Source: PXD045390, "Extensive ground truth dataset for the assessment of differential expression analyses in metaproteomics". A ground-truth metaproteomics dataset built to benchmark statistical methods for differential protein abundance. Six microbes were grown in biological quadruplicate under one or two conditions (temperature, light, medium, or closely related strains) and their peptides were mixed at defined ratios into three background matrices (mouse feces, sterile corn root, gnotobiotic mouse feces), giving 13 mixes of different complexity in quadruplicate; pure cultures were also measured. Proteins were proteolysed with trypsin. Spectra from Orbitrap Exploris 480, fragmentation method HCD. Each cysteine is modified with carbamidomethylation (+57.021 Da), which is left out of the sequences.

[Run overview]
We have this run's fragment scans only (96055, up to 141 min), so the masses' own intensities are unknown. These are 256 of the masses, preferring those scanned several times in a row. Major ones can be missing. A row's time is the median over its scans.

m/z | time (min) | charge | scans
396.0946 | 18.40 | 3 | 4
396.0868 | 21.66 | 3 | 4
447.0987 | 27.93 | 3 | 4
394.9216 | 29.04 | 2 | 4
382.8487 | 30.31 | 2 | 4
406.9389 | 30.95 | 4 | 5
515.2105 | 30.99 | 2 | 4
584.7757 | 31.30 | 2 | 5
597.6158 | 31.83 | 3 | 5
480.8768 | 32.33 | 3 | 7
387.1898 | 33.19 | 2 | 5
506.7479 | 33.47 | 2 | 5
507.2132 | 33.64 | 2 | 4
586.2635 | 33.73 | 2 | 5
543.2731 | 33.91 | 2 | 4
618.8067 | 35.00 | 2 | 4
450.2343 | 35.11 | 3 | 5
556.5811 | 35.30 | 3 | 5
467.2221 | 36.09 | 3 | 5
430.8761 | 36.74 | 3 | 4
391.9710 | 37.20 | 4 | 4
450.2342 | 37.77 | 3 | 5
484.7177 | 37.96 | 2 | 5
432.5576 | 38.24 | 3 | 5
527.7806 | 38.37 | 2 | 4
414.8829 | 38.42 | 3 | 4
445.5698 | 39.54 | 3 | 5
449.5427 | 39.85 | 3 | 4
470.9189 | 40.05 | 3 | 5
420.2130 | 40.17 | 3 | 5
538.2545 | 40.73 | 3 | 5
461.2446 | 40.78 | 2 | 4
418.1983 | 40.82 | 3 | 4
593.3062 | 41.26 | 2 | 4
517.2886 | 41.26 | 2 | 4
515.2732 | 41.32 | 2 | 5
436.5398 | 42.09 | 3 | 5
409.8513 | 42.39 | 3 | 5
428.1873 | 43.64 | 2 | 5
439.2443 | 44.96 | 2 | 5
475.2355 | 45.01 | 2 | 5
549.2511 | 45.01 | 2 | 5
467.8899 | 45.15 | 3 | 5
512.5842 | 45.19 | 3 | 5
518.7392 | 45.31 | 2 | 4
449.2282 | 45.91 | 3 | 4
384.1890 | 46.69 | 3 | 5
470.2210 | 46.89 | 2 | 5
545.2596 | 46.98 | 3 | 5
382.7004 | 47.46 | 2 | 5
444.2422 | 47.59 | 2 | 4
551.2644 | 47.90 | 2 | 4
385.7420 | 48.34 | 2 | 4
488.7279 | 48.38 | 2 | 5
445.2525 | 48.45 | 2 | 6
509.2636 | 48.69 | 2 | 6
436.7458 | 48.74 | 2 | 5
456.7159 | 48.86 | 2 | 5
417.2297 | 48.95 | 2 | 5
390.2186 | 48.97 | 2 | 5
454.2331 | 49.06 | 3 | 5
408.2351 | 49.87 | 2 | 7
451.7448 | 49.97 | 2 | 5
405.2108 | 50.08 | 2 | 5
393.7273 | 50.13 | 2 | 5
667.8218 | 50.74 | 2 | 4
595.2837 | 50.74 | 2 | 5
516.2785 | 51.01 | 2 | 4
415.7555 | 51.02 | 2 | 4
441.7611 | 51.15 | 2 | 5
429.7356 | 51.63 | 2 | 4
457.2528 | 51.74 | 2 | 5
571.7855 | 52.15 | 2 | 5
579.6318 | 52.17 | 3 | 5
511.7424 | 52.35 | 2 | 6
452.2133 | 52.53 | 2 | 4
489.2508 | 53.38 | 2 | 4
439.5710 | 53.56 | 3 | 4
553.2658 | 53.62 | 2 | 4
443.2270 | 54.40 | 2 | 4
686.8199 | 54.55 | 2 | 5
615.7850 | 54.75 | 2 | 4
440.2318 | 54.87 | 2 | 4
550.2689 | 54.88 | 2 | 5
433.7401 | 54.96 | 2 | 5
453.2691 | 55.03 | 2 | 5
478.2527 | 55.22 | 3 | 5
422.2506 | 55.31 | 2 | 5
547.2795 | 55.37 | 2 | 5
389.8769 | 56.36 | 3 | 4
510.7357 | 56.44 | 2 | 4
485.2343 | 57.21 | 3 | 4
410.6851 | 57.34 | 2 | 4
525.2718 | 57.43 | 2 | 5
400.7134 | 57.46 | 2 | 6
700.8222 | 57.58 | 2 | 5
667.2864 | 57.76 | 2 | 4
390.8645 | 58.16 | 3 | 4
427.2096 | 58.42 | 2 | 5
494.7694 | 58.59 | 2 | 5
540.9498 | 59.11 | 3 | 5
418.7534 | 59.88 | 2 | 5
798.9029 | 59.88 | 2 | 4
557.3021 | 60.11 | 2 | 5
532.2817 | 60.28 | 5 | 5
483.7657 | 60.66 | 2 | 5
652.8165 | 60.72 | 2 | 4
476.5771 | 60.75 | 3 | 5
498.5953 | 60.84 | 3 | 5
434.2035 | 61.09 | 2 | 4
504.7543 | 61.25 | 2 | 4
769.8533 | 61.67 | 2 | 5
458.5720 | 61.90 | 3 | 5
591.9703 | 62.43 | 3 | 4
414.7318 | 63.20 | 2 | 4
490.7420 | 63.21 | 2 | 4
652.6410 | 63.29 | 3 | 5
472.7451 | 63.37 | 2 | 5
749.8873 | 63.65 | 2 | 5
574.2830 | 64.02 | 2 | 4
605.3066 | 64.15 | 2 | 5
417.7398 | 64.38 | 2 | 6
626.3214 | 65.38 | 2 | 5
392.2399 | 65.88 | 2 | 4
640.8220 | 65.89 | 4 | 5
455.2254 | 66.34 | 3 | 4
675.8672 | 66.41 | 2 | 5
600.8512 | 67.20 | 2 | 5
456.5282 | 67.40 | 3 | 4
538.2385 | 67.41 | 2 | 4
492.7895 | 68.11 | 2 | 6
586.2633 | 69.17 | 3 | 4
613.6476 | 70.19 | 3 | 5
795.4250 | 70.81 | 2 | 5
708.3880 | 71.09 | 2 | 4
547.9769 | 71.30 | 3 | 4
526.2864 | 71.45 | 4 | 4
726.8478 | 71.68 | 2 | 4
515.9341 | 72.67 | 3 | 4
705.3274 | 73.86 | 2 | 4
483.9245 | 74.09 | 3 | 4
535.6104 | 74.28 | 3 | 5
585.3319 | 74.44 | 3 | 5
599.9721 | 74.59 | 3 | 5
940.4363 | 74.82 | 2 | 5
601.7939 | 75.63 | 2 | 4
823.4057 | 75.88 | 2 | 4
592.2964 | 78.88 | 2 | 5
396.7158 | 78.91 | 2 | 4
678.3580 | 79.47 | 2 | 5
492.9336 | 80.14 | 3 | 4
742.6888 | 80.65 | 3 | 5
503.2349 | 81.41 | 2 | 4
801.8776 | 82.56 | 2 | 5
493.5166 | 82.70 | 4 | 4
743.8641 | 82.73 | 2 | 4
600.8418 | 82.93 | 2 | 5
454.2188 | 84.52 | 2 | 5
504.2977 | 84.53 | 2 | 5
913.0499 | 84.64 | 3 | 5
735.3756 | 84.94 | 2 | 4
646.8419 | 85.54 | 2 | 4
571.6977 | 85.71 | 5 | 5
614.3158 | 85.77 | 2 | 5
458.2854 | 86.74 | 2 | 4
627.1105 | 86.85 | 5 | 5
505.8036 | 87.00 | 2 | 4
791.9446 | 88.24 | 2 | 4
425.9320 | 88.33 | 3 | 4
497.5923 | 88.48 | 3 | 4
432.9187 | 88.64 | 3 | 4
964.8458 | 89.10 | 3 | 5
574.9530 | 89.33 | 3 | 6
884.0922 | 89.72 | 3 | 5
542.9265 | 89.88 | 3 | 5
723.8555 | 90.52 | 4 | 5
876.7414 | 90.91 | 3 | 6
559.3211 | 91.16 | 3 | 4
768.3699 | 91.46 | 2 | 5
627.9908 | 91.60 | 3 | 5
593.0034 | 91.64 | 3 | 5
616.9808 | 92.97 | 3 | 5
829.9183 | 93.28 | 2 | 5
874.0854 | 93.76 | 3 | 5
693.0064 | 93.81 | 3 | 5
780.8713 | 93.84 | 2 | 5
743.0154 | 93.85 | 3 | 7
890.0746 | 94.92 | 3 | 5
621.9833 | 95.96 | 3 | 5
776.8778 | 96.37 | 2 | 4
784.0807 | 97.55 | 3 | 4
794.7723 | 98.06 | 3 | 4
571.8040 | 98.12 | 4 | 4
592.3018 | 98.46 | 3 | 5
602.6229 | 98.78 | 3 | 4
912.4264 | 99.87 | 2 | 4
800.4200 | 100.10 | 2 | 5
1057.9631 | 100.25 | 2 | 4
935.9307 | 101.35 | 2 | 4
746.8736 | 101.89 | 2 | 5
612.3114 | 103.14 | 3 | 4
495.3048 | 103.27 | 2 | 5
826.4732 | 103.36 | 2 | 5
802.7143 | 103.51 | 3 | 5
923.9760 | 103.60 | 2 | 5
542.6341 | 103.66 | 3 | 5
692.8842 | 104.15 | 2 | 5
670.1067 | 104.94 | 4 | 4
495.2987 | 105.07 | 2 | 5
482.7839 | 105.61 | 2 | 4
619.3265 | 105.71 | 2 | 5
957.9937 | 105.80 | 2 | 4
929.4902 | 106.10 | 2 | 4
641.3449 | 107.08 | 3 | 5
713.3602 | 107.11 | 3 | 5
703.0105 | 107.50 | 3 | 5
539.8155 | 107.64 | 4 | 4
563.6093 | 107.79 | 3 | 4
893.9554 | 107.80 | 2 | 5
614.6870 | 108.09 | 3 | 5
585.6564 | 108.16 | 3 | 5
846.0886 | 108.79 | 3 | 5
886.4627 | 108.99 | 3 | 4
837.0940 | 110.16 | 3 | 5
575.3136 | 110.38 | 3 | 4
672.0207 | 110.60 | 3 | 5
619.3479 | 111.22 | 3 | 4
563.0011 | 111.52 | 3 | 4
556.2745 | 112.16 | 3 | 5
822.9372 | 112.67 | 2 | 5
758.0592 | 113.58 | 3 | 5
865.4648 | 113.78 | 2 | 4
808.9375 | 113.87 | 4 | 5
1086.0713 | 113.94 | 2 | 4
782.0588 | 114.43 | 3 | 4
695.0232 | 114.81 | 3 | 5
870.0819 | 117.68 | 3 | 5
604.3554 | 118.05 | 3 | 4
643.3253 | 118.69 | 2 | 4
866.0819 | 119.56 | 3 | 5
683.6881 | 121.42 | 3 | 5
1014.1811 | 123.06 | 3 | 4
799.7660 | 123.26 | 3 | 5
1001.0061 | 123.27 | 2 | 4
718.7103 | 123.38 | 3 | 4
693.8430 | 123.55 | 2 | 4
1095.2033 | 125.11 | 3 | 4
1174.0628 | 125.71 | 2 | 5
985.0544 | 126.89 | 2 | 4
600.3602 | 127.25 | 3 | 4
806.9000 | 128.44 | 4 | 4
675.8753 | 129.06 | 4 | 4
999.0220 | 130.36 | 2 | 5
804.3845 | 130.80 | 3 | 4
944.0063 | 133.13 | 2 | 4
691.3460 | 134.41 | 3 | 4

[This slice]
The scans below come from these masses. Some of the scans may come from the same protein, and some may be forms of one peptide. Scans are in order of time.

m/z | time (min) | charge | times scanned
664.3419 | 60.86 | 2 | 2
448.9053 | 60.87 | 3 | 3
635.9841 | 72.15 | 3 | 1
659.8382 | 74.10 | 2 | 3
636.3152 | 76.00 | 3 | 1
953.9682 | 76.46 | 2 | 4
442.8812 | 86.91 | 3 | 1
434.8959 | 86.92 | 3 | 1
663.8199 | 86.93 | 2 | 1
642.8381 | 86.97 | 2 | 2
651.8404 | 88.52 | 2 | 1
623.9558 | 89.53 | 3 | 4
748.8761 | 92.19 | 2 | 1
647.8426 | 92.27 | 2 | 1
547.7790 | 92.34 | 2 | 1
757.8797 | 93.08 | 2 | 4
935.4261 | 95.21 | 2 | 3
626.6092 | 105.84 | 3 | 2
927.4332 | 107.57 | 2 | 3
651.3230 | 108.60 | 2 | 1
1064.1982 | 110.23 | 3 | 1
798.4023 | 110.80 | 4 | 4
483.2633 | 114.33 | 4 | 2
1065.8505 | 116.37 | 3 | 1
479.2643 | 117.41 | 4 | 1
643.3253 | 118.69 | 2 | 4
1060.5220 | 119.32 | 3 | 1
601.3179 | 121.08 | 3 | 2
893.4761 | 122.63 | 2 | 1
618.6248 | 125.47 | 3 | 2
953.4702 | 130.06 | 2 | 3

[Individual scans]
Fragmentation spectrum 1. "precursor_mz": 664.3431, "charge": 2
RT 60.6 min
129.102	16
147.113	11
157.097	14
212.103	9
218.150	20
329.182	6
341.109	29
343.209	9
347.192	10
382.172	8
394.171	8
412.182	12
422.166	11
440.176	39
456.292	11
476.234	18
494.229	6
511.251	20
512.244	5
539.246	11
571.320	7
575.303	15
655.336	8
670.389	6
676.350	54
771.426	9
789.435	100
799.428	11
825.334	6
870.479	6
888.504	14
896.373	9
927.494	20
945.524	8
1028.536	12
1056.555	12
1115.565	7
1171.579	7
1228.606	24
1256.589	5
First choice: VGN[Ammonia-loss]EGVITVEEAK
Confidence: moderate
Peak labels: 129.102 = a2 | 147.113 = y1 | 157.097 = b2 | 218.150 = y2 | 329.182 = y3-H2O | 341.109 = internal GN[Ammonia-loss]EG | 347.192 = y3 | 412.182 = a5 | 422.166 = b5-H2O | 440.176 = b5 | 476.234 = y4 | 511.251 = a6 | 539.246 = b6 | 575.303 = y5 | 655.336 = p-H2O^2+ | 676.350 = y6 | 771.426 = y7-H2O | 789.435 = y7 | 888.504 = y8 | 945.524 = y9 | 1056.555 = y10-H2O | 1171.579 = y11 | 1228.606 = y12

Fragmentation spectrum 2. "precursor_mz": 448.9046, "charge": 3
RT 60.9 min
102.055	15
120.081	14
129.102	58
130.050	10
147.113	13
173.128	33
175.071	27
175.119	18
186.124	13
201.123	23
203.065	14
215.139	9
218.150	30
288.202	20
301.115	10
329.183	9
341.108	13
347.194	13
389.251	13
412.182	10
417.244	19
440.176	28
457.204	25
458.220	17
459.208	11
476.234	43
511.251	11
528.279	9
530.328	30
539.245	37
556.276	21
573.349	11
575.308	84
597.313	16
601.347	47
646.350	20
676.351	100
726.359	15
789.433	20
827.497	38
First choice: VGNEGVITVEEAK
Confidence: very strong
Peak labels: 102.055 = immonium E | 129.102 = a2 | 147.113 = y1 | 201.123 = y2-NH3 | 215.139 = internal IT | 218.150 = y2 | 301.115 = internal GNE | 329.183 = y3-H2O | 347.194 = y3 | 440.176 = b5-NH3 | 457.204 = b5 | 458.220 = y4-H2O | 459.208 = y4-NH3 | 476.234 = y4 | 528.279 = a6 | 539.245 = b6-NH3 | 556.276 = b6 | 575.308 = y5 | 676.351 = y6 | 789.433 = y7

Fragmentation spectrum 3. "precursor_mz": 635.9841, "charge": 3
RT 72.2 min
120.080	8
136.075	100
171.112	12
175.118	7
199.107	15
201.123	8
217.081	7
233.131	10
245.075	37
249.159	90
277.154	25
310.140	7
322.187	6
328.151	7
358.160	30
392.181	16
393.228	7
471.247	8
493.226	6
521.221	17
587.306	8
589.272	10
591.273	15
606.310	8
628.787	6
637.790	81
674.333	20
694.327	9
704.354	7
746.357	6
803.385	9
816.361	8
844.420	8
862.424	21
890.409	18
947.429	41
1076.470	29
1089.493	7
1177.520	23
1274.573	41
First choice: ISTSEEVAQVGTISANGDK
Confidence: strong
Peak labels: 201.123 = b2 | 591.273 = y6 | 704.354 = y7 | 746.357 = b7 | 844.420 = y9-H2O | 862.424 = y9
Probably mixed in: YLDELPTEGSESGHAFR (3+), giving 175.118 = y1 | 277.154 = b2 | 322.187 = y2 | 392.181 = b3 | 521.221 = b4 | 587.306 = y5 | 674.333 = y6 | 890.409 = y8 | 947.429 = y9 | 1076.470 = y10 | 1177.520 = y11 | 1274.573 = y12

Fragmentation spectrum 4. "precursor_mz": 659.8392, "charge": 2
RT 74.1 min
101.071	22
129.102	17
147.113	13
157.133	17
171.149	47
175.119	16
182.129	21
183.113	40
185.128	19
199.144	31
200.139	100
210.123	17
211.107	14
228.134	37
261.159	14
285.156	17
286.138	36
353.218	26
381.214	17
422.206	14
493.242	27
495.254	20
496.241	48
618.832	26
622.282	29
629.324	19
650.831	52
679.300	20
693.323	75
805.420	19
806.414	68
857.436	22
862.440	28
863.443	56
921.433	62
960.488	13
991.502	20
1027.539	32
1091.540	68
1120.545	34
First choice: QVGLDIAEAM[Oxidation]QK
Confidence: very strong
Peak labels: 101.071 = a1 | 129.102 = y1-H2O | 147.113 = y1 | 157.133 = internal IA-CO | 185.128 = internal IA | 200.139 = a2 | 210.123 = b2-H2O | 211.107 = b2-NH3 | 228.134 = b2 | 285.156 = b3 | 286.138 = internal GLD | 381.214 = b4-NH3 | 422.206 = y3 | 493.242 = y4 | 495.254 = b5-H2O | 496.241 = b5-NH3 | 622.282 = y5 | 629.324 = y6-CH4SO | 650.831 = p-H2O^2+ | 693.323 = y6 | 806.414 = y7 | 857.436 = y8-CH4SO | 921.433 = y8 | 1027.539 = y10-CH4SO | 1091.540 = y10

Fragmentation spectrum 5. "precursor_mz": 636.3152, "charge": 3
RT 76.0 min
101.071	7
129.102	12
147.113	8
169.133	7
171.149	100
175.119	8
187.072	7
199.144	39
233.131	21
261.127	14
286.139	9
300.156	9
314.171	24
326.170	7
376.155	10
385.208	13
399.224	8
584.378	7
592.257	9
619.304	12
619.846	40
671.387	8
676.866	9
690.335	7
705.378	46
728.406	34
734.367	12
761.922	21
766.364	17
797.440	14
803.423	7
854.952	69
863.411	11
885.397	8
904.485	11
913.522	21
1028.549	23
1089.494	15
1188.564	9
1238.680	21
First choice: ISTSEEVAQVGTISAN[Deamidated]GDK
Confidence: weak
Peak labels: 101.071 = immonium Q | 129.102 = y1-H2O | 147.113 = y1 | 592.257 = y6 | 863.411 = y9

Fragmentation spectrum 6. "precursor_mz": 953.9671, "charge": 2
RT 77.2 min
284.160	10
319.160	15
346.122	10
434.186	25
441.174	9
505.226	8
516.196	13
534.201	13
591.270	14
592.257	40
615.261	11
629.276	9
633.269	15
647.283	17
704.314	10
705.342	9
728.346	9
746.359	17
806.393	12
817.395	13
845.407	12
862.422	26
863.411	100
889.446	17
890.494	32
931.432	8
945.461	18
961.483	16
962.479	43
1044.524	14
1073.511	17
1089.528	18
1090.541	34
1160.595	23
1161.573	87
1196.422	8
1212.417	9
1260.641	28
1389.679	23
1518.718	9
Compared with scan 3, the neutral mass is about 0.99 Da heavier. Recurring here: scan 3's b7. Shifted by that mass: scan 3's y6 to 592.257, y7 to 705.342, y9 to 863.411.
First choice: ISTSEEVAQVGTISAN[Deamidated]GDK
Confidence: very strong
Peak labels: 284.160 = b3-H2O | 319.160 = y3 | 346.122 = internal SEE | 434.186 = y4 | 505.226 = y5 | 592.257 = y6 | 629.276 = b6-H2O | 647.283 = b6 | 705.342 = y7 | 728.346 = b7-H2O | 746.359 = b7 | 806.393 = y8 | 817.395 = b8 | 845.407 = y9-H2O | 863.411 = y9 | 945.461 = b9 | 962.479 = y10 | 1044.524 = b10 | 1073.511 = y11-NH3 | 1090.541 = y11 | 1161.573 = y12 | 1260.641 = y13 | 1389.679 = y14 | 1518.718 = y15

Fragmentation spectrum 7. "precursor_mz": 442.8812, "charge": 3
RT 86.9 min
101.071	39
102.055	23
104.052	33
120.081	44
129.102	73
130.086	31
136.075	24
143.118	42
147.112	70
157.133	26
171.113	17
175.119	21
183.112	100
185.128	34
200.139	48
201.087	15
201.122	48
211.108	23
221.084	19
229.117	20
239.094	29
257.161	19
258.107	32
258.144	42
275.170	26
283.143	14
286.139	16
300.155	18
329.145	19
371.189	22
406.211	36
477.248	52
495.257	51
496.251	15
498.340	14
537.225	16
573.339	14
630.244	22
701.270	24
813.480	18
First choice: QVGLDIAEAMQK and an aluminium ion in place of three protons (+23.958 Da), position not fixed by the fragments
Confidence: weak
Peak labels: 101.071 = a1 | 102.055 = immonium E | 104.052 = immonium M | 129.102 = y1-H2O | 130.086 = y1-NH3 | 147.112 = y1 | 200.139 = a2 | 211.108 = b2-NH3 | 257.161 = a3 | 258.144 = y2-NH3 | 275.170 = y2 | 406.211 = y3 | 477.248 = y4 | 537.225 = b5

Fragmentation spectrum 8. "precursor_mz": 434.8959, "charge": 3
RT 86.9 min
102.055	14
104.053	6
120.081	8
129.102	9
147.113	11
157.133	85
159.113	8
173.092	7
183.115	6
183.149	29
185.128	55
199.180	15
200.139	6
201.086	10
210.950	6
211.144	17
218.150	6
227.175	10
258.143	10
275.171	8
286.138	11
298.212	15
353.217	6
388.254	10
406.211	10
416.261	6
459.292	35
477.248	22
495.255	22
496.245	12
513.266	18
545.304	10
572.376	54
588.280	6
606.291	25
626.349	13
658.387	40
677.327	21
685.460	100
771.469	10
Relative to scan 4, the neutral mass is about 16.00 Da lighter. Recurring here: that scan's y1. Shifted by that mass: that scan's y3 to 406.211, y4 to 477.248, y5 to 606.291, y6 to 677.327.
First choice: QVGLDIAEAMQK
Confidence: very strong
Peak labels: 102.055 = immonium E | 104.053 = immonium M | 129.102 = y1-H2O | 147.113 = y1 | 200.139 = a2 | 258.143 = y2-NH3 | 275.171 = y2 | 286.138 = internal GLD | 406.211 = y3 | 477.248 = y4 | 495.255 = b5-H2O | 513.266 = b5 | 588.280 = y5-H2O | 606.291 = y5 | 626.349 = b6 | 677.327 = y6

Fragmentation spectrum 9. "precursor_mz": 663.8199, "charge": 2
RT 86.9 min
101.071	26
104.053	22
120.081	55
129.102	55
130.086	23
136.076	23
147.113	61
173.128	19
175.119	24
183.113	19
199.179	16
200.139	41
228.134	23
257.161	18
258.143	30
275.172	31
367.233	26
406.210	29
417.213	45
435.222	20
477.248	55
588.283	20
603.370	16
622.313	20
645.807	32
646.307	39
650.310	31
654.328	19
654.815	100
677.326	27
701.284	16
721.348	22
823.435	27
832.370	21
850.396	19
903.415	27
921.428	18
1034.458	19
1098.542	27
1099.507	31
Relative to scan 8, this peptide measures about 23.96 Da heavier. Recurring here: that scan's y1, y2, y3, y4 and y6. Moved by the same mass: scan 8's b6 to 650.310.
First choice: QVGLDIAEAMQK + an aluminium ion in place of three protons (+23.958 Da) (site open)
Confidence: strong
Peak labels: 101.071 = a1 | 104.053 = immonium M | 129.102 = y1-H2O | 130.086 = y1-NH3 | 147.113 = y1 | 200.139 = a2 | 228.134 = b2 | 257.161 = a3 | 258.143 = y2-NH3 | 275.172 = y2 | 406.210 = y3 | 477.248 = y4 | 588.283 = y5-H2O | 622.313 = a6 | 650.310 = b6 | 654.815 = p-H2O^2+ | 677.326 = y6 | 721.348 = b7 | 832.370 = b8-H2O | 850.396 = b8 | 903.415 = b9-H2O | 921.428 = b9 | 1034.458 = b10-H2O | 1099.507 = y10

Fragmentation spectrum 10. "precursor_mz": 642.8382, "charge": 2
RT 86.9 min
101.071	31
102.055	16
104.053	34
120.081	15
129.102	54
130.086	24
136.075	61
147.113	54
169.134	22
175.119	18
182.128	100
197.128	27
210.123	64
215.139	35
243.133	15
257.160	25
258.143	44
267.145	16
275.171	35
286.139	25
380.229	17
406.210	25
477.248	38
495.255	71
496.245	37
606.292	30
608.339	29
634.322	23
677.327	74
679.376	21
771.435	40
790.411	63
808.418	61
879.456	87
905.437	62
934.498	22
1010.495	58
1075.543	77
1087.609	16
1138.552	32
First choice: unidentified

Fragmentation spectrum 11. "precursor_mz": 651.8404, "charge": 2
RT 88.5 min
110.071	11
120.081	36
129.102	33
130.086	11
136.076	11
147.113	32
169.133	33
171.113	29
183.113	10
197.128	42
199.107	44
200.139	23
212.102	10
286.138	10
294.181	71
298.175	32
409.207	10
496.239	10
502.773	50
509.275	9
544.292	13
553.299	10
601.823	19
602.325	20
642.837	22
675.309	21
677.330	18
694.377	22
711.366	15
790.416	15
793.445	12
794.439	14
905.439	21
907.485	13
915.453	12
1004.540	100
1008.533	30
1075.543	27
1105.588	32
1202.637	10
Compared with scan 4, this peptide measures about 16.00 Da lighter. Shared peaks include scan 4's y1. Shifted by that mass: that scan's y6 to 677.330, y7 to 790.416, y8 to 905.439, y10 to 1075.543.
First choice: QVGLDIAEAMQK
Confidence: strong
Peak labels: 129.102 = y1-H2O | 130.086 = y1-NH3 | 147.113 = y1 | 200.139 = a2 | 496.239 = b5-NH3 | 642.837 = p-H2O^2+ | 677.330 = y6 | 790.416 = y7 | 905.439 = y8 | 1075.543 = y10
Probably mixed in: VPTPNVSVVDFK (2+), giving 197.128 = b2 | 294.181 = y2 | 298.175 = b3 | 409.207 = y3 | 509.275 = b5 | 694.377 = y6 | 793.445 = y7 | 794.439 = b8 | 907.485 = y8 | 1004.540 = y9 | 1008.533 = b10 | 1105.588 = y10 | 1202.637 = y11

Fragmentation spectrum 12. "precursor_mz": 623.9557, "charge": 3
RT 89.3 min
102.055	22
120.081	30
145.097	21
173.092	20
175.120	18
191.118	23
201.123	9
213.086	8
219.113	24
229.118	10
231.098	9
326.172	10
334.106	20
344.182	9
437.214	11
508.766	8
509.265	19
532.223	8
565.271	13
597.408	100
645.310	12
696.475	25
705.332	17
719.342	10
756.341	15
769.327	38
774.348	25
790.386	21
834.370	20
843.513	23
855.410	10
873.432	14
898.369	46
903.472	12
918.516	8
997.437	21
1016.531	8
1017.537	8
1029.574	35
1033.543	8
First choice: TAETELEVVEGM[Oxidation]QFDR
Confidence: very strong
Peak labels: 102.055 = immonium E | 120.081 = immonium F | 145.097 = a2 | 173.092 = b2 | 175.120 = y1 | 201.123 = internal EV-CO | 213.086 = internal ET-H2O | 219.113 = y3^2+ | 229.118 = internal EV | 231.098 = internal ET | 326.172 = internal TEL-H2O | 334.106 = internal EGM[Oxidation] | 344.182 = internal TEL | 437.214 = y3 | 532.223 = b5 | 565.271 = y4 | 645.310 = b6 | 705.332 = y6-CH4SO | 756.341 = b7-H2O | 769.327 = y6 | 774.348 = b7 | 834.370 = y7-CH4SO | 855.410 = b8-H2O | 898.369 = y7 | 997.437 = y8
Probably mixed in: FAGEM[Oxidation]VPVIIR (2+), giving 597.408 = y5 | 696.475 = y6 | 843.513 = y7 | 1029.574 = y9

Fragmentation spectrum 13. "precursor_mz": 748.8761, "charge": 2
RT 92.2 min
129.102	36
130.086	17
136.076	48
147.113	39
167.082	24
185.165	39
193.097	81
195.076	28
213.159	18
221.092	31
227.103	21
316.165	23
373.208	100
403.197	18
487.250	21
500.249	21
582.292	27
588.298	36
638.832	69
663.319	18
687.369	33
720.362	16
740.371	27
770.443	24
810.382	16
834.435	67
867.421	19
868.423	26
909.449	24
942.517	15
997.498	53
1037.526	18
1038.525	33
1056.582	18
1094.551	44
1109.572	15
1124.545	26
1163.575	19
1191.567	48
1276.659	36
First choice: GYLS[Dehydrated]PYFVTNPEK
Confidence: strong
Peak labels: 129.102 = y1-H2O | 130.086 = y1-NH3 | 136.076 = immonium Y | 147.113 = y1 | 167.082 = internal S[Dehydrated]P | 193.097 = a2 | 221.092 = b2 | 227.103 = internal PE | 316.165 = b3-H2O | 373.208 = y3 | 403.197 = b4 | 487.250 = y4 | 500.249 = b5 | 582.292 = y10^2+ | 588.298 = y5 | 638.832 = y11^2+ | 663.319 = b6 | 687.369 = y6 | 720.362 = y12^2+ | 810.382 = b7 | 834.435 = y7 | 909.449 = b8 | 997.498 = y8 | 1094.551 = y9 | 1124.545 = b10 | 1163.575 = y10 | 1276.659 = y11

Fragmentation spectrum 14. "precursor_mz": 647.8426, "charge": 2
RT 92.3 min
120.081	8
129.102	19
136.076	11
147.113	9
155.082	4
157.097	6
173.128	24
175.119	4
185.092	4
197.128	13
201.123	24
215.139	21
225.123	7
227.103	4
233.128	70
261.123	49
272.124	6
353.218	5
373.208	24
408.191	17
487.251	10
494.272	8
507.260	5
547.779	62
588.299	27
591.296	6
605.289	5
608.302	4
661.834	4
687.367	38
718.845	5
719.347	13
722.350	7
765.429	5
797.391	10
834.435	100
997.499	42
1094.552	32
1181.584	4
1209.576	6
Relative to scan 13, the neutral mass is about 202.07 Da lighter. Shared peaks include scan 13's y1, y3, y4, y5, y6, y7, y8 and y9. Shifted by that mass: that scan's b4 to 201.123 (b2 here), b7 to 608.302 (b5 here).
First choice: LSPYFVTNPEK
Confidence: strong
Peak labels: 120.081 = immonium F | 129.102 = y1-H2O | 136.076 = immonium Y | 147.113 = y1 | 157.097 = internal SP-CO | 173.128 = a2 | 185.092 = internal SP | 201.123 = b2 | 227.103 = internal PE | 233.128 = internal PY-CO | 261.123 = internal PY | 373.208 = y3 | 408.191 = internal PYF | 487.251 = y4 | 507.260 = internal PYFV | 547.779 = y9^2+ | 588.299 = y5 | 591.296 = y10^2+ | 608.302 = b5 | 687.367 = y6 | 722.350 = internal PYFVTN | 834.435 = y7 | 997.499 = y8 | 1094.552 = y9 | 1181.584 = y10

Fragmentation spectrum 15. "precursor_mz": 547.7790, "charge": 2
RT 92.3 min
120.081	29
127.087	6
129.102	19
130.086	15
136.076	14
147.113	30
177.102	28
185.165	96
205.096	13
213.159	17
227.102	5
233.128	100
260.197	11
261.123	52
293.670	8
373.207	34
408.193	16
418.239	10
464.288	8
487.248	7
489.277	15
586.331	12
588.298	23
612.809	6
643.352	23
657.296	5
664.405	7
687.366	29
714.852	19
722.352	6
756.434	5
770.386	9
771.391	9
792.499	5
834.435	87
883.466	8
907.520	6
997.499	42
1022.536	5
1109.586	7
Relative to scan 14, this peptide measures about 200.13 Da lighter. Shared peaks include scan 14's y1, y3, y4, y5, y6, y7 and y8.
First choice: PYFVTNPEK
Confidence: very strong
Peak labels: 120.081 = immonium F | 129.102 = y1-H2O | 130.086 = y1-NH3 | 136.076 = immonium Y | 147.113 = y1 | 227.102 = internal PE | 233.128 = a2 | 261.123 = b2 | 373.207 = y3 | 408.193 = b3 | 487.248 = y4 | 588.298 = y5 | 687.366 = y6 | 722.352 = b6 | 834.435 = y7 | 997.499 = y8

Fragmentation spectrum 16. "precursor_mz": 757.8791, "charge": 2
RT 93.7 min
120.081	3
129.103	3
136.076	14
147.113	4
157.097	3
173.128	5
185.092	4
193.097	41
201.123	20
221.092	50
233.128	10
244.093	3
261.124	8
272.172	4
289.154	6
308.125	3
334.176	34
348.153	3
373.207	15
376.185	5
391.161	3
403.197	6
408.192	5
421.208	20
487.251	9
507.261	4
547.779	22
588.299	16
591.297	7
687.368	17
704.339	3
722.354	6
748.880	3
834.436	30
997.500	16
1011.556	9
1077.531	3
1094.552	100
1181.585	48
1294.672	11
Against scan 13, this peptide measures about 18.01 Da heavier. Recurring here: that scan's y1, y3, y4, y5, y6, y7, y8 and y9. Moved by the same mass, divided by the ion's charge: scan 13's b4 to 421.208, y10 to 1181.585, y10^2+ to 591.297, y11 to 1294.672.
First choice: GYLSPYFVTNPEK
Confidence: very strong
Peak labels: 120.081 = immonium F | 129.103 = y1-H2O | 136.076 = immonium Y | 147.113 = y1 | 157.097 = internal SP-CO | 173.128 = internal LS-CO | 185.092 = internal SP | 193.097 = a2 | 201.123 = internal LS | 221.092 = b2 | 233.128 = internal PY-CO | 261.124 = internal PY | 334.176 = b3 | 348.153 = internal SPY | 373.207 = y3 | 403.197 = b4-H2O | 408.192 = internal PYF | 421.208 = b4 | 487.251 = y4 | 507.261 = internal PYFV | 547.779 = y9^2+ | 588.299 = y5 | 591.297 = y10^2+ | 687.368 = y6 | 722.354 = internal PYFVTN | 748.880 = p-H2O^2+ | 834.436 = y7 | 997.500 = y8 | 1077.531 = y9-NH3 | 1094.552 = y9 | 1181.585 = y10 | 1294.672 = y11

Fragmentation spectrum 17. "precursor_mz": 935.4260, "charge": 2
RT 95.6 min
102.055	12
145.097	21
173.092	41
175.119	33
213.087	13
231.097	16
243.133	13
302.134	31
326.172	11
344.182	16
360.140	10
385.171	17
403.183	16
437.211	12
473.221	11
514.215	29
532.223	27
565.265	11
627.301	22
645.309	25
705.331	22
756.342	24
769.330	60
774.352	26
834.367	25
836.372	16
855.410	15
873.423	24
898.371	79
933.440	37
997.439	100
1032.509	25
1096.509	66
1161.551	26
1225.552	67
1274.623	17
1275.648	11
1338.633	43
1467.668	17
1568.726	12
The same neutral mass as scan 12, at another charge, but 6 min later. Recurring here: scan 12's b5, b6, b7, y1, y3, y6, y7 and y8.
First choice: TAETELEVVEGM[Oxidation]QFDR
Confidence: very strong
Peak labels: 102.055 = immonium E | 145.097 = a2 | 173.092 = b2 | 175.119 = y1 | 213.087 = internal ET-H2O | 231.097 = internal ET | 243.133 = internal EL | 302.134 = b3 | 326.172 = internal TEL-H2O | 344.182 = internal TEL | 360.140 = internal ETE | 385.171 = b4-H2O | 403.183 = b4 | 437.211 = y3 | 473.221 = internal ETEL | 514.215 = b5-H2O | 532.223 = b5 | 627.301 = b6-H2O | 645.309 = b6 | 705.331 = y6-CH4SO | 756.342 = b7-H2O | 769.330 = y6 | 774.352 = b7 | 855.410 = b8-H2O | 873.423 = b8 | 898.371 = y7 | 933.440 = y8-CH4SO | 997.439 = y8 | 1032.509 = y9-CH4SO | 1096.509 = y9 | 1161.551 = y10-CH4SO | 1225.552 = y10 | 1338.633 = y11 | 1467.668 = y12 | 1568.726 = y13

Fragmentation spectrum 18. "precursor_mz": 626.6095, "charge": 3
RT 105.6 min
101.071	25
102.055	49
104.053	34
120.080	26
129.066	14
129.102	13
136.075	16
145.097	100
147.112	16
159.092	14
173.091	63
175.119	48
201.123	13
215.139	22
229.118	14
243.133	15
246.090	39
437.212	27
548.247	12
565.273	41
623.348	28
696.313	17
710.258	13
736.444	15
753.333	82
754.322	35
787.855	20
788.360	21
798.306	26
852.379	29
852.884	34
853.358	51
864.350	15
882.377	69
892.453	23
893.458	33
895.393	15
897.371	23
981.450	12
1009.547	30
Against scan 12, the neutral mass is about 7.96 Da heavier. Recurring here: scan 12's b2, y1, y3 and y4.
First choice: TAETELEVVEGMQFDR with an aluminium ion in place of three protons (+23.958 Da); the site is not settled
Confidence: strong
Peak labels: 101.071 = immonium Q | 102.055 = immonium E | 104.053 = immonium M | 120.080 = immonium F | 145.097 = a2 | 173.091 = b2 | 175.119 = y1 | 201.123 = internal EV-CO | 215.139 = internal LE-CO | 229.118 = internal EV | 243.133 = internal LE | 437.212 = y3 | 548.247 = y4-NH3 | 565.273 = y4 | 696.313 = y5 | 753.333 = y6 | 798.306 = b7 | 853.358 = y14^2+ | 882.377 = y7 | 897.371 = b8 | 981.450 = y8

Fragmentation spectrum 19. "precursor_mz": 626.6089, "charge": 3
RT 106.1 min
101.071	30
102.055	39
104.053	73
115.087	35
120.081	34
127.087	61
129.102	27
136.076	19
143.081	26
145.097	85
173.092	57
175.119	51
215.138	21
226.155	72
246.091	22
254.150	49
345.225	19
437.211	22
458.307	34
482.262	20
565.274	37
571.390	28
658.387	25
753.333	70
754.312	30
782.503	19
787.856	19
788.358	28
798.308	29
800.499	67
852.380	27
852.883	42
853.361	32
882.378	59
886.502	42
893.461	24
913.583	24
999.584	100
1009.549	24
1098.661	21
First choice: TAETELEVVEGMQFDR with an aluminium ion in place of three protons (+23.958 Da) (unlocalised)
Confidence: weak
Peak labels: 101.071 = immonium Q | 102.055 = immonium E | 104.053 = immonium M | 120.081 = immonium F | 145.097 = a2 | 173.092 = b2 | 175.119 = y1 | 437.211 = y3 | 565.274 = y4 | 753.333 = y6 | 798.308 = b7 | 853.361 = y14^2+ | 882.378 = y7

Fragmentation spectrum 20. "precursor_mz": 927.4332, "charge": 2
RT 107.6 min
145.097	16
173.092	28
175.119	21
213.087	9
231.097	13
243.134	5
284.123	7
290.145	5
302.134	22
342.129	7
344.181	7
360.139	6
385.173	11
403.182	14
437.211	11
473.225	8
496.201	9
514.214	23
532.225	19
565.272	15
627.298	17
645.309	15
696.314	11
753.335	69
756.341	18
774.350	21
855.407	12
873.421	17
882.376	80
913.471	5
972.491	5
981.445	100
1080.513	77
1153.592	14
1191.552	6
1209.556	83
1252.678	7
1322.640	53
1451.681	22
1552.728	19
Compared with scan 17, this peptide measures about 15.99 Da lighter. Shared peaks include scan 17's b3, b4, b5, b6, b7, b8, y1 and y3. Shifted by that mass: scan 17's y6 to 753.335, y7 to 882.376, y8 to 981.445, y9 to 1080.513, y10 to 1209.556.
First choice: TAETELEVVEGMQFDR
Confidence: very strong
Peak labels: 145.097 = a2 | 173.092 = b2 | 175.119 = y1 | 213.087 = internal ET-H2O | 231.097 = internal ET | 243.134 = internal EL | 284.123 = b3-H2O | 290.145 = y2 | 302.134 = b3 | 342.129 = internal ETE-H2O | 344.181 = internal TEL | 360.139 = internal ETE | 385.173 = b4-H2O | 403.182 = b4 | 437.211 = y3 | 473.225 = internal ETEL | 514.214 = b5-H2O | 532.225 = b5 | 565.272 = y4 | 627.298 = b6-H2O | 645.309 = b6 | 696.314 = y5 | 753.335 = y6 | 756.341 = b7-H2O | 774.350 = b7 | 855.407 = b8-H2O | 873.421 = b8 | 882.376 = y7 | 972.491 = b9 | 981.445 = y8 | 1080.513 = y9 | 1191.552 = y10-H2O | 1209.556 = y10 | 1322.640 = y11 | 1451.681 = y12 | 1552.728 = y13

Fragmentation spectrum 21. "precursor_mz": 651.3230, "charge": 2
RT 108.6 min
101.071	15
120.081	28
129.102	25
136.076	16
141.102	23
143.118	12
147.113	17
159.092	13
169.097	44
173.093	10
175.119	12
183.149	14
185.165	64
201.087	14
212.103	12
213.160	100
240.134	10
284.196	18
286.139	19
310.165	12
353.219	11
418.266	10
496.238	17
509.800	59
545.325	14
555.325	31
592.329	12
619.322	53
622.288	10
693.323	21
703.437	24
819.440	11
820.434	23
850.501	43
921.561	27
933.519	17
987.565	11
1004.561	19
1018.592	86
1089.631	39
Compared with scan 4, this peptide measures about 17.03 Da lighter. Recurring here: that scan's y1, y5 and y6.
First choice: [Gln->pyro-Glu]-QVGLDIAEAM[Oxidation]QK
Confidence: strong
Peak labels: 101.071 = immonium Q | 129.102 = y1-H2O | 147.113 = y1 | 240.134 = a3 | 496.238 = b5 | 619.322 = p-CH4SO^2+ | 622.288 = y5 | 693.323 = y6
Probably mixed in: VLAPAFTAITGIK (2+), giving 213.160 = b2 | 284.196 = b3 | 418.266 = y4 | 703.437 = y7 | 850.501 = y8 | 1018.592 = y10 | 1089.631 = y11

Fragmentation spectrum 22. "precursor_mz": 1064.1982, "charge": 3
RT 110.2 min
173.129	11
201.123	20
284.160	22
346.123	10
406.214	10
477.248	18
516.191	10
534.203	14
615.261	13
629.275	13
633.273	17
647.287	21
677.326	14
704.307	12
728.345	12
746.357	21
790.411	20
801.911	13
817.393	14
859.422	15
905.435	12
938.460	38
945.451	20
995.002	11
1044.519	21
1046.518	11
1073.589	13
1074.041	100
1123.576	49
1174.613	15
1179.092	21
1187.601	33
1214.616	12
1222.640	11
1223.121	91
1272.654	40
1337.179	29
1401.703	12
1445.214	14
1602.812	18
Against scan 6, this peptide measures about 1283.65 Da heavier. Shared peaks include scan 6's b6, b7, b8, b9 and b10. Shifted by that mass: that scan's y3 to 1602.812 (y15 here).
First choice: ISTSEEVAQVGTISAN[Deamidated]GDKQVGLDIAEAMQK
Confidence: very strong
Peak labels: 173.129 = a2 | 201.123 = b2 | 284.160 = b3-H2O | 346.123 = internal SEE | 406.214 = y3 | 477.248 = y4 | 629.275 = b6-H2O | 647.287 = b6 | 677.326 = y6 | 728.345 = b7-H2O | 746.357 = b7 | 790.411 = y7 | 801.911 = y15^2+ | 817.393 = b8 | 859.422 = y16^2+ | 905.435 = y8 | 938.460 = y18^2+ | 945.451 = b9 | 995.002 = y19^2+ | 1044.519 = b10 | 1074.041 = y21^2+ | 1123.576 = y22^2+ | 1174.613 = y11 | 1179.092 = y23-NH3^2+ | 1187.601 = y23^2+ | 1214.616 = y24-NH3^2+ | 1223.121 = y24^2+ | 1272.654 = y25^2+ | 1337.179 = y26^2+ | 1401.703 = y27^2+ | 1445.214 = y28^2+ | 1602.812 = y15

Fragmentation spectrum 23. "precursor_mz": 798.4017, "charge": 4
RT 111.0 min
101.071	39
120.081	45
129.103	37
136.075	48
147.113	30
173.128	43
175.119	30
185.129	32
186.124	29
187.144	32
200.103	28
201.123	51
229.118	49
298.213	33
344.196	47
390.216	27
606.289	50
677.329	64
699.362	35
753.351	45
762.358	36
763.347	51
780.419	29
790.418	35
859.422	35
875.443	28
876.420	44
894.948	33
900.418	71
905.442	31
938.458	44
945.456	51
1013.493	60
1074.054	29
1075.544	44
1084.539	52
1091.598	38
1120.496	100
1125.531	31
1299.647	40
Same neutral mass as scan 22, at another charge. The peaks in common include scan 22's b2, b9, y6, y7, y8, y16^2+, y18^2+ and y21^2+.
First choice: ISTSEEVAQVGTISAN[Deamidated]GDKQVGLDIAEAMQK
Confidence: strong
Peak labels: 101.071 = immonium Q | 129.103 = y1-H2O | 147.113 = y1 | 173.128 = a2 | 201.123 = b2 | 606.289 = y5 | 677.329 = y6 | 790.418 = y7 | 859.422 = y16^2+ | 894.948 = y17^2+ | 905.442 = y8 | 938.458 = y18^2+ | 945.456 = b9 | 1074.054 = y21^2+ | 1075.544 = y10

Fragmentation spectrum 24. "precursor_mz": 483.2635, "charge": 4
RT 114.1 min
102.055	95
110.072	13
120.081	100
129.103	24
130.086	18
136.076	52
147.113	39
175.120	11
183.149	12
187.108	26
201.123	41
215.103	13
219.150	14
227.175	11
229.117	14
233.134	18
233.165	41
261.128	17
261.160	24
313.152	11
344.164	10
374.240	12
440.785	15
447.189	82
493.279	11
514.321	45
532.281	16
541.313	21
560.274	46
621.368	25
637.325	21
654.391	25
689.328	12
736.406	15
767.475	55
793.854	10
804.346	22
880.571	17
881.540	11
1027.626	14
First choice: M[Oxidation]IADLEDVFILLHEKK
Confidence: very strong
Peak labels: 102.055 = immonium E | 110.072 = immonium H | 120.081 = immonium F | 129.103 = y1-H2O | 130.086 = y1-NH3 | 147.113 = y1 | 187.108 = internal DV-CO | 201.123 = internal DL-CO | 215.103 = internal DV | 227.175 = internal IL | 229.117 = internal DL | 233.134 = a2 | 233.165 = internal FI-CO | 261.128 = b2 | 261.160 = internal FI | 440.785 = y7^2+ | 447.189 = b4 | 493.279 = internal LLHE | 514.321 = y8^2+ | 532.281 = a5 | 541.313 = y4 | 560.274 = b5 | 621.368 = y10^2+ | 654.391 = y5 | 689.328 = b6 | 767.475 = y6 | 804.346 = b7 | 880.571 = y7 | 1027.626 = y8

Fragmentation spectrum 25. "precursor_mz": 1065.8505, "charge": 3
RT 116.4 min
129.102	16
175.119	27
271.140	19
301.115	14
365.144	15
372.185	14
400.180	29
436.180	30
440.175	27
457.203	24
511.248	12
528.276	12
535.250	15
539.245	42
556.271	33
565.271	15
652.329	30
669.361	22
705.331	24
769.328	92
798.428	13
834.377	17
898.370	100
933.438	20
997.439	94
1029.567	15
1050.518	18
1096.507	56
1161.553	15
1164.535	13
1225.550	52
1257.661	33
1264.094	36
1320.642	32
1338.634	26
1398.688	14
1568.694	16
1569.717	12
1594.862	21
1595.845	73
Against scan 12, this peptide measures about 1325.68 Da heavier. The peaks in common include scan 12's y1, y4, y6, y7 and y8.
First choice: VGNEGVITVEEAKTAETELEVVEGM[Oxidation]QFDR
Confidence: strong
Peak labels: 129.102 = a2 | 175.119 = y1 | 271.140 = b3 | 301.115 = internal GNE | 372.185 = a4 | 400.180 = b4 | 440.175 = b5-NH3 | 457.203 = b5 | 528.276 = a6 | 539.245 = b6-NH3 | 556.271 = b6 | 565.271 = y4 | 652.329 = b7-NH3 | 669.361 = b7 | 705.331 = y6-CH4SO | 769.328 = y6 | 834.377 = y7-CH4SO | 898.370 = y7 | 933.438 = y8-CH4SO | 997.439 = y8 | 1050.518 = b20^2+ | 1096.507 = y9 | 1161.553 = y10-CH4SO | 1225.550 = y10 | 1264.094 = y22^2+ | 1320.642 = y23^2+ | 1338.634 = y11 | 1398.688 = y25^2+

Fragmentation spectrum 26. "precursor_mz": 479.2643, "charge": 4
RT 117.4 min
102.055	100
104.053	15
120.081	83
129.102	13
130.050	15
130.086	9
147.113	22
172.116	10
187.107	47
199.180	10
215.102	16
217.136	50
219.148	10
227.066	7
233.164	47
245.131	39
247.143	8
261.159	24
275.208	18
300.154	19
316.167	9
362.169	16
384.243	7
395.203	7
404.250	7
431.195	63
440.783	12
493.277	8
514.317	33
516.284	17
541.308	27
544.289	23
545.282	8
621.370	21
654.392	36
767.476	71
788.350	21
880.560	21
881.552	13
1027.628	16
Compared with scan 24, the neutral mass is about 16.00 Da lighter. Recurring here: scan 24's y4, y5, y6, y7, y7^2+, y8, y8^2+ and y10^2+. Moved by the same mass: scan 24's b2 to 245.131, b4 to 431.195, b7 to 788.350.
First choice: MIADLEDVFILLHEKK
Confidence: very strong
Peak labels: 102.055 = immonium E | 104.053 = immonium M | 120.081 = immonium F | 129.102 = y1-H2O | 130.086 = y1-NH3 | 147.113 = y1 | 187.107 = internal DV-CO | 215.102 = internal DV | 217.136 = a2 | 219.148 = internal VF-CO | 233.164 = internal FI-CO | 245.131 = b2 | 247.143 = internal VF | 261.159 = internal FI | 275.208 = y2 | 300.154 = internal IAD | 316.167 = b3 | 362.169 = internal DVF | 384.243 = y6^2+ | 395.203 = internal HEK | 404.250 = y3 | 431.195 = b4 | 440.783 = y7^2+ | 493.277 = internal LLHE | 514.317 = y8^2+ | 541.308 = y4 | 621.370 = y10^2+ | 654.392 = y5 | 767.476 = y6 | 788.350 = b7 | 880.560 = y7 | 1027.628 = y8

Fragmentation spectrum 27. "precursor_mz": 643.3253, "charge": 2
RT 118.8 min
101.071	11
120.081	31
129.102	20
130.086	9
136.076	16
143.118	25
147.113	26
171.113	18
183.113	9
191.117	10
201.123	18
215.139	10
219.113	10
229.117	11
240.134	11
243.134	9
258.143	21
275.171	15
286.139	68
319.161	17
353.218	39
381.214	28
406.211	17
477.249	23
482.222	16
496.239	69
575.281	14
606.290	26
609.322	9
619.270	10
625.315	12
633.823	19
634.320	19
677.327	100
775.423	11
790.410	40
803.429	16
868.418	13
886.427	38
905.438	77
Against scan 21, this peptide measures about 16.00 Da lighter. The peaks in common include that scan's b5 and y1. Shifted by that mass: that scan's y5 to 606.290, y6 to 677.327.
First choice: [Gln->pyro-Glu]-QVGLDIAEAMQK
Confidence: very strong
Peak labels: 101.071 = immonium Q | 129.102 = y1-H2O | 130.086 = y1-NH3 | 143.118 = internal GL-CO | 147.113 = y1 | 171.113 = internal GL | 183.113 = a2 | 201.123 = internal LD-CO | 229.117 = internal LD | 240.134 = a3 | 258.143 = y2-NH3 | 275.171 = y2 | 286.139 = internal GLD | 353.218 = a4 | 381.214 = b4 | 406.211 = y3 | 477.249 = y4 | 496.239 = b5 | 606.290 = y5 | 609.322 = b6 | 634.320 = p-H2O^2+ | 677.327 = y6 | 790.410 = y7 | 905.438 = y8

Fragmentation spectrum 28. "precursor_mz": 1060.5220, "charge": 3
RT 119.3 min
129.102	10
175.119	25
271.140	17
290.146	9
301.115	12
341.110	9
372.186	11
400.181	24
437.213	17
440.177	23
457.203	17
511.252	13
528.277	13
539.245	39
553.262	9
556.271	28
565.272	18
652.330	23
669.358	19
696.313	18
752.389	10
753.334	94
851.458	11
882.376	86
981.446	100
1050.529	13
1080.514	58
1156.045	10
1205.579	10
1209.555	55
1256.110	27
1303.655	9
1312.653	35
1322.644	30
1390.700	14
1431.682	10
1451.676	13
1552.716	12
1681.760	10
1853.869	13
Relative to scan 25, the neutral mass is about 15.99 Da lighter. The peaks in common include scan 25's b3, b4, b5, b6, b7, b20^2+, y1 and y4. Shifted by that mass: that scan's y6 to 753.334, y7 to 882.376, y8 to 981.446, y9 to 1080.514, y10 to 1209.555.
First choice: VGNEGVITVEEAKTAETELEVVEGMQFDR
Confidence: very strong
Peak labels: 129.102 = a2 | 175.119 = y1 | 271.140 = b3 | 290.146 = y2 | 301.115 = internal GNE | 372.186 = a4 | 400.181 = b4 | 437.213 = y3 | 440.177 = b5-NH3 | 457.203 = b5 | 528.277 = a6 | 539.245 = b6-NH3 | 556.271 = b6 | 565.272 = y4 | 652.330 = b7-NH3 | 669.358 = b7 | 696.313 = y5 | 752.389 = b8-H2O | 753.334 = y6 | 851.458 = b9-H2O | 882.376 = y7 | 981.446 = y8 | 1050.529 = b20^2+ | 1080.514 = y9 | 1156.045 = y20^2+ | 1205.579 = y21^2+ | 1209.555 = y10 | 1256.110 = y22^2+ | 1303.655 = y23-H2O^2+ | 1312.653 = y23^2+ | 1322.644 = y11 | 1390.700 = y25^2+ | 1451.676 = y12 | 1552.716 = y13 | 1681.760 = y14 | 1853.869 = y16

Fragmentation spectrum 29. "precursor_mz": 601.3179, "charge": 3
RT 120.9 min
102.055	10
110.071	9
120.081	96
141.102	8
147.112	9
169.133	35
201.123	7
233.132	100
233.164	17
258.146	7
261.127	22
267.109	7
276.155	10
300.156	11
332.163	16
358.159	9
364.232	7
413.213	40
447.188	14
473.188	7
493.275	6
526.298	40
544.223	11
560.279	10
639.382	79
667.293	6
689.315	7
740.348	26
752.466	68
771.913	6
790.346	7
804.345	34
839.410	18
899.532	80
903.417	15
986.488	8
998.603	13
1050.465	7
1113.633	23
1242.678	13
Compared with scan 24, this peptide measures about 128.09 Da lighter. Recurring here: that scan's b2, b4, b5, b6, b7 and y1. Moved by the same mass: scan 24's y4 to 413.213 (y3 here), y5 to 526.298 (y4 here), y6 to 639.382 (y5 here), y7 to 752.466 (y6 here), y8 to 899.532 (y7 here).
First choice: M[Oxidation]IADLEDVFILLHEK
Confidence: very strong
Peak labels: 102.055 = immonium E | 110.071 = immonium H | 120.081 = immonium F | 147.112 = y1 | 233.132 = a2 | 258.146 = y2-H2O | 261.127 = b2 | 267.109 = internal HE | 276.155 = y2 | 300.156 = internal IAD | 332.163 = b3 | 358.159 = internal DLE | 364.232 = internal LLH | 413.213 = y3 | 447.188 = b4 | 473.188 = internal DLED | 493.275 = internal LLHE | 526.298 = y4 | 560.279 = b5 | 639.382 = y5 | 689.315 = b6 | 740.348 = b7-CH4SO | 752.466 = y6 | 804.345 = b7 | 839.410 = b8-CH4SO | 899.532 = y7 | 903.417 = b8 | 986.488 = b9-CH4SO | 998.603 = y8 | 1113.633 = y9 | 1242.678 = y10

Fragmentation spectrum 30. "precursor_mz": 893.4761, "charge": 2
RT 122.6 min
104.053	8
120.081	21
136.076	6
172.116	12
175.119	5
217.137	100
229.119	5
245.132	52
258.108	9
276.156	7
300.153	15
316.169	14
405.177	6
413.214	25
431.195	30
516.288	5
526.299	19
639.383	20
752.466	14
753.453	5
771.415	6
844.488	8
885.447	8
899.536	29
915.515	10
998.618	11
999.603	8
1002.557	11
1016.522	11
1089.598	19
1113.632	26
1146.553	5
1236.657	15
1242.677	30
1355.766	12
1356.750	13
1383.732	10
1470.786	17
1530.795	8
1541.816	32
Relative to scan 29, the neutral mass is about 15.99 Da lighter. Shared peaks include scan 29's y2, y3, y4, y5, y6, y7, y9 and y10. Shifted by that mass: that scan's b2 to 245.132, b3 to 316.169, b4 to 431.195.
First choice: MIADLEDVFILLHEK
Confidence: very strong
Peak labels: 104.053 = immonium M | 120.081 = immonium F | 217.137 = a2 | 229.119 = internal DL | 245.132 = b2 | 276.156 = y2 | 300.153 = internal IAD | 316.169 = b3 | 413.214 = y3 | 431.195 = b4 | 526.299 = y4 | 639.383 = y5 | 752.466 = y6 | 771.415 = y13^2+ | 899.536 = y7 | 1113.632 = y9 | 1242.677 = y10 | 1355.766 = y11 | 1470.786 = y12 | 1541.816 = y13

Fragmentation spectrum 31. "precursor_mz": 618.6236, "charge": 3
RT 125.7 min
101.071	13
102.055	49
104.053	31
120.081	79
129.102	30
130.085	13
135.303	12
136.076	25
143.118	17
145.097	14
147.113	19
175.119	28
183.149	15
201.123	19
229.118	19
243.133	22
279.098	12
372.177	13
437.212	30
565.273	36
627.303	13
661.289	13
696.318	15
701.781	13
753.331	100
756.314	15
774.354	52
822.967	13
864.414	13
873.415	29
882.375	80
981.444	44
The same neutral mass as scan 20, in a different charge state, but 18 min later. Shared peaks include scan 20's b8, y1, y3, y4, y5, y6, y7 and y8.
First choice: TAETELEVVEGMQFDR
Confidence: very strong
Peak labels: 101.071 = immonium Q | 102.055 = immonium E | 104.053 = immonium M | 120.081 = immonium F | 145.097 = a2 | 175.119 = y1 | 201.123 = internal EV-CO | 229.118 = internal EV | 243.133 = internal EL | 372.177 = internal ELE | 437.212 = y3 | 565.273 = y4 | 627.303 = b6-H2O | 696.318 = y5 | 753.331 = y6 | 774.354 = b7 | 873.415 = b8 | 882.375 = y7 | 981.444 = y8

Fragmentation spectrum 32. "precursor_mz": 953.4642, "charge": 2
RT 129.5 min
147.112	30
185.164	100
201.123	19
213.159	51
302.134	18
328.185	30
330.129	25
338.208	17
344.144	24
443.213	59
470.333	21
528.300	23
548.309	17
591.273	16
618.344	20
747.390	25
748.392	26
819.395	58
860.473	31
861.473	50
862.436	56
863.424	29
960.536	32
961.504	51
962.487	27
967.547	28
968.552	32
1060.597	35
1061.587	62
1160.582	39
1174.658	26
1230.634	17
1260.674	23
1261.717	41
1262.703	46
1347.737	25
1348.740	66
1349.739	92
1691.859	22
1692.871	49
The same neutral mass as scan 3, in a different charge state, but 57 min later. Shared peaks include scan 3's b2, y6 and y9.
First choice: ISTSEEVAQVGTISANGDK
Confidence: strong
Peak labels: 147.112 = y1 | 201.123 = b2 | 302.134 = y3-NH3 | 591.273 = y6 | 862.436 = y9 | 961.504 = y10 | 1160.582 = y12
Probably mixed in: IVDDLSSLTVLEAAELSK (2+), giving 213.159 = b2 | 328.185 = b3 | 443.213 = b4 | 618.344 = y6 | 747.390 = y7 | 860.473 = y8 | 1347.737 = y13

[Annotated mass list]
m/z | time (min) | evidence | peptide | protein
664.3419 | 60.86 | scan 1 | VGN[Ammonia-loss]EGVITVEEAK (uncertain) | groEL1 (or a close relative), if the peptide is right
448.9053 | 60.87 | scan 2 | VGNEGVITVEEAK | groEL1 (or a close relative)
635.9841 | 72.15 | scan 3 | ISTSEEVAQVGTISANGDK | groEL1 (or a close relative)
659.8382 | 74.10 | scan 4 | QVGLDIAEAM[Oxidation]QK | groEL1 (or a close relative)
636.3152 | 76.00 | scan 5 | ISTSEEVAQVGTISAN[Deamidated]GDK (only a guess) | groEL1 (or a close relative), if the peptide is right
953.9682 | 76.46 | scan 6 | ISTSEEVAQVGTISAN[Deamidated]GDK | groEL1 (or a close relative)
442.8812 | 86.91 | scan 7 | QVGLDIAEAMQK and an aluminium ion in place of three protons (+23.958 Da), position not fixed by the fragments (only a guess) | groEL1 (or a close relative), if the peptide is right
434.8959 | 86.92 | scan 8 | QVGLDIAEAMQK | groEL1 (or a close relative)
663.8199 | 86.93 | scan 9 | QVGLDIAEAMQK, carrying an aluminium ion in place of three protons (+23.958 Da) at an undetermined site | groEL1 (or a close relative)
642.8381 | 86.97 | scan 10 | unknown | -
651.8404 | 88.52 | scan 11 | QVGLDIAEAMQK | groEL1 (or a close relative)
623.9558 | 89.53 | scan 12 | TAETELEVVEGM[Oxidation]QFDR | groEL1 (or a close relative)
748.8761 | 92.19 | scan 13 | GYLS[Dehydrated]PYFVTNPEK | groEL1 (or a close relative)
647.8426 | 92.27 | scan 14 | LSPYFVTNPEK | groEL1 (or a close relative)
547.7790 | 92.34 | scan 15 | PYFVTNPEK | groEL1 (or a close relative)
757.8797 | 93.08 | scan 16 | GYLSPYFVTNPEK | groEL1 (or a close relative)
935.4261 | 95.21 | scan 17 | TAETELEVVEGM[Oxidation]QFDR | groEL1 (or a close relative)
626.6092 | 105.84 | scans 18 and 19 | TAETELEVVEGMQFDR and an aluminium ion in place of three protons (+23.958 Da), position not fixed by the fragments | groEL1 (or a close relative)
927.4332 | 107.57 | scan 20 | TAETELEVVEGMQFDR | groEL1 (or a close relative)
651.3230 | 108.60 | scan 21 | [Gln->pyro-Glu]-QVGLDIAEAM[Oxidation]QK | groEL1 (or a close relative)
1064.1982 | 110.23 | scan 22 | ISTSEEVAQVGTISAN[Deamidated]GDKQVGLDIAEAMQK | groEL1 (or a close relative)
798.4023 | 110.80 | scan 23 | ISTSEEVAQVGTISAN[Deamidated]GDKQVGLDIAEAMQK | groEL1 (or a close relative)
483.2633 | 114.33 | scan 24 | M[Oxidation]IADLEDVFILLHEKK | groEL1 (or a close relative)
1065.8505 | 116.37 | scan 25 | VGNEGVITVEEAKTAETELEVVEGM[Oxidation]QFDR | groEL1 (or a close relative)
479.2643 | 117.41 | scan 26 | MIADLEDVFILLHEKK | groEL1 (or a close relative)
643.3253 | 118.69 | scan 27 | [Gln->pyro-Glu]-QVGLDIAEAMQK | groEL1 (or a close relative)
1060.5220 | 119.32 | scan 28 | VGNEGVITVEEAKTAETELEVVEGMQFDR | groEL1 (or a close relative)
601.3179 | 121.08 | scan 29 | M[Oxidation]IADLEDVFILLHEK | groEL1 (or a close relative)
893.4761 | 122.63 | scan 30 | MIADLEDVFILLHEK | groEL1 (or a close relative)
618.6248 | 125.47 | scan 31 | TAETELEVVEGMQFDR | groEL1 (or a close relative)
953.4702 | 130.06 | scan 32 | ISTSEEVAQVGTISANGDK | groEL1 (or a close relative)

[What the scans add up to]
- Scans 2, 3, 4, 6, 8, 9, 11, 12, 13, 14, 15, 16, 17, 18, 20, 21, 22, 23, 24, 25, 26, 27, 28, 29, 30, 31 and 32: 11 peptides of Chaperonin GroEL 1 (groEL1, Q1MKX4, Rhizobium johnstonii). These scans cover residues 138-226 of its 547 residues. Each could also come from a close relative. Scans 1, 5, 7 and 19 may belong here too.